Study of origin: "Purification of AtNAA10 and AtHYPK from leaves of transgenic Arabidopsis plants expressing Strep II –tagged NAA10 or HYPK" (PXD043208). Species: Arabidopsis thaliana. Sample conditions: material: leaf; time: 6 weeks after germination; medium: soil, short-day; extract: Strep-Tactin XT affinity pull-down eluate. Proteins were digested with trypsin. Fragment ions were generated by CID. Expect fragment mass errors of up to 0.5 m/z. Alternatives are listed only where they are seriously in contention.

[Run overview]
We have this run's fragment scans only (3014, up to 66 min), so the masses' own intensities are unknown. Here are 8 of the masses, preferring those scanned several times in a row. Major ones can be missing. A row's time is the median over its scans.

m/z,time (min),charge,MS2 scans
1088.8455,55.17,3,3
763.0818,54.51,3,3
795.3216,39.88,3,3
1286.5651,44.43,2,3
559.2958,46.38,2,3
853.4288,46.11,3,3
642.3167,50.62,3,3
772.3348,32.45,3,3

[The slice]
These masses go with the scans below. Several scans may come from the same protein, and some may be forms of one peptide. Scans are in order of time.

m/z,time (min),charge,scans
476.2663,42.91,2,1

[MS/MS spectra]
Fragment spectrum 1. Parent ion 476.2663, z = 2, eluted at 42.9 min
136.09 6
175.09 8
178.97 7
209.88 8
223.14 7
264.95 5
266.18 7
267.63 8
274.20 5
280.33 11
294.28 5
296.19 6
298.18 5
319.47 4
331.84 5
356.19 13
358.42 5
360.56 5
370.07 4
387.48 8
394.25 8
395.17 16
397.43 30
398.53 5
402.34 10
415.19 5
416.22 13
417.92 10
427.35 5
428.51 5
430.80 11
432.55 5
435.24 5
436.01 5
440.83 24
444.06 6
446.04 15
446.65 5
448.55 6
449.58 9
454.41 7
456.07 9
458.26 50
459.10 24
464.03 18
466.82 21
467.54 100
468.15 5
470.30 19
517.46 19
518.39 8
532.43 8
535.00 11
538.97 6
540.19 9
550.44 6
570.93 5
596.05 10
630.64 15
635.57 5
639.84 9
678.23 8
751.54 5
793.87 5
Proposed peptides: unidentified

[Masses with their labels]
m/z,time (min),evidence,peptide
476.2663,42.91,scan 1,unknown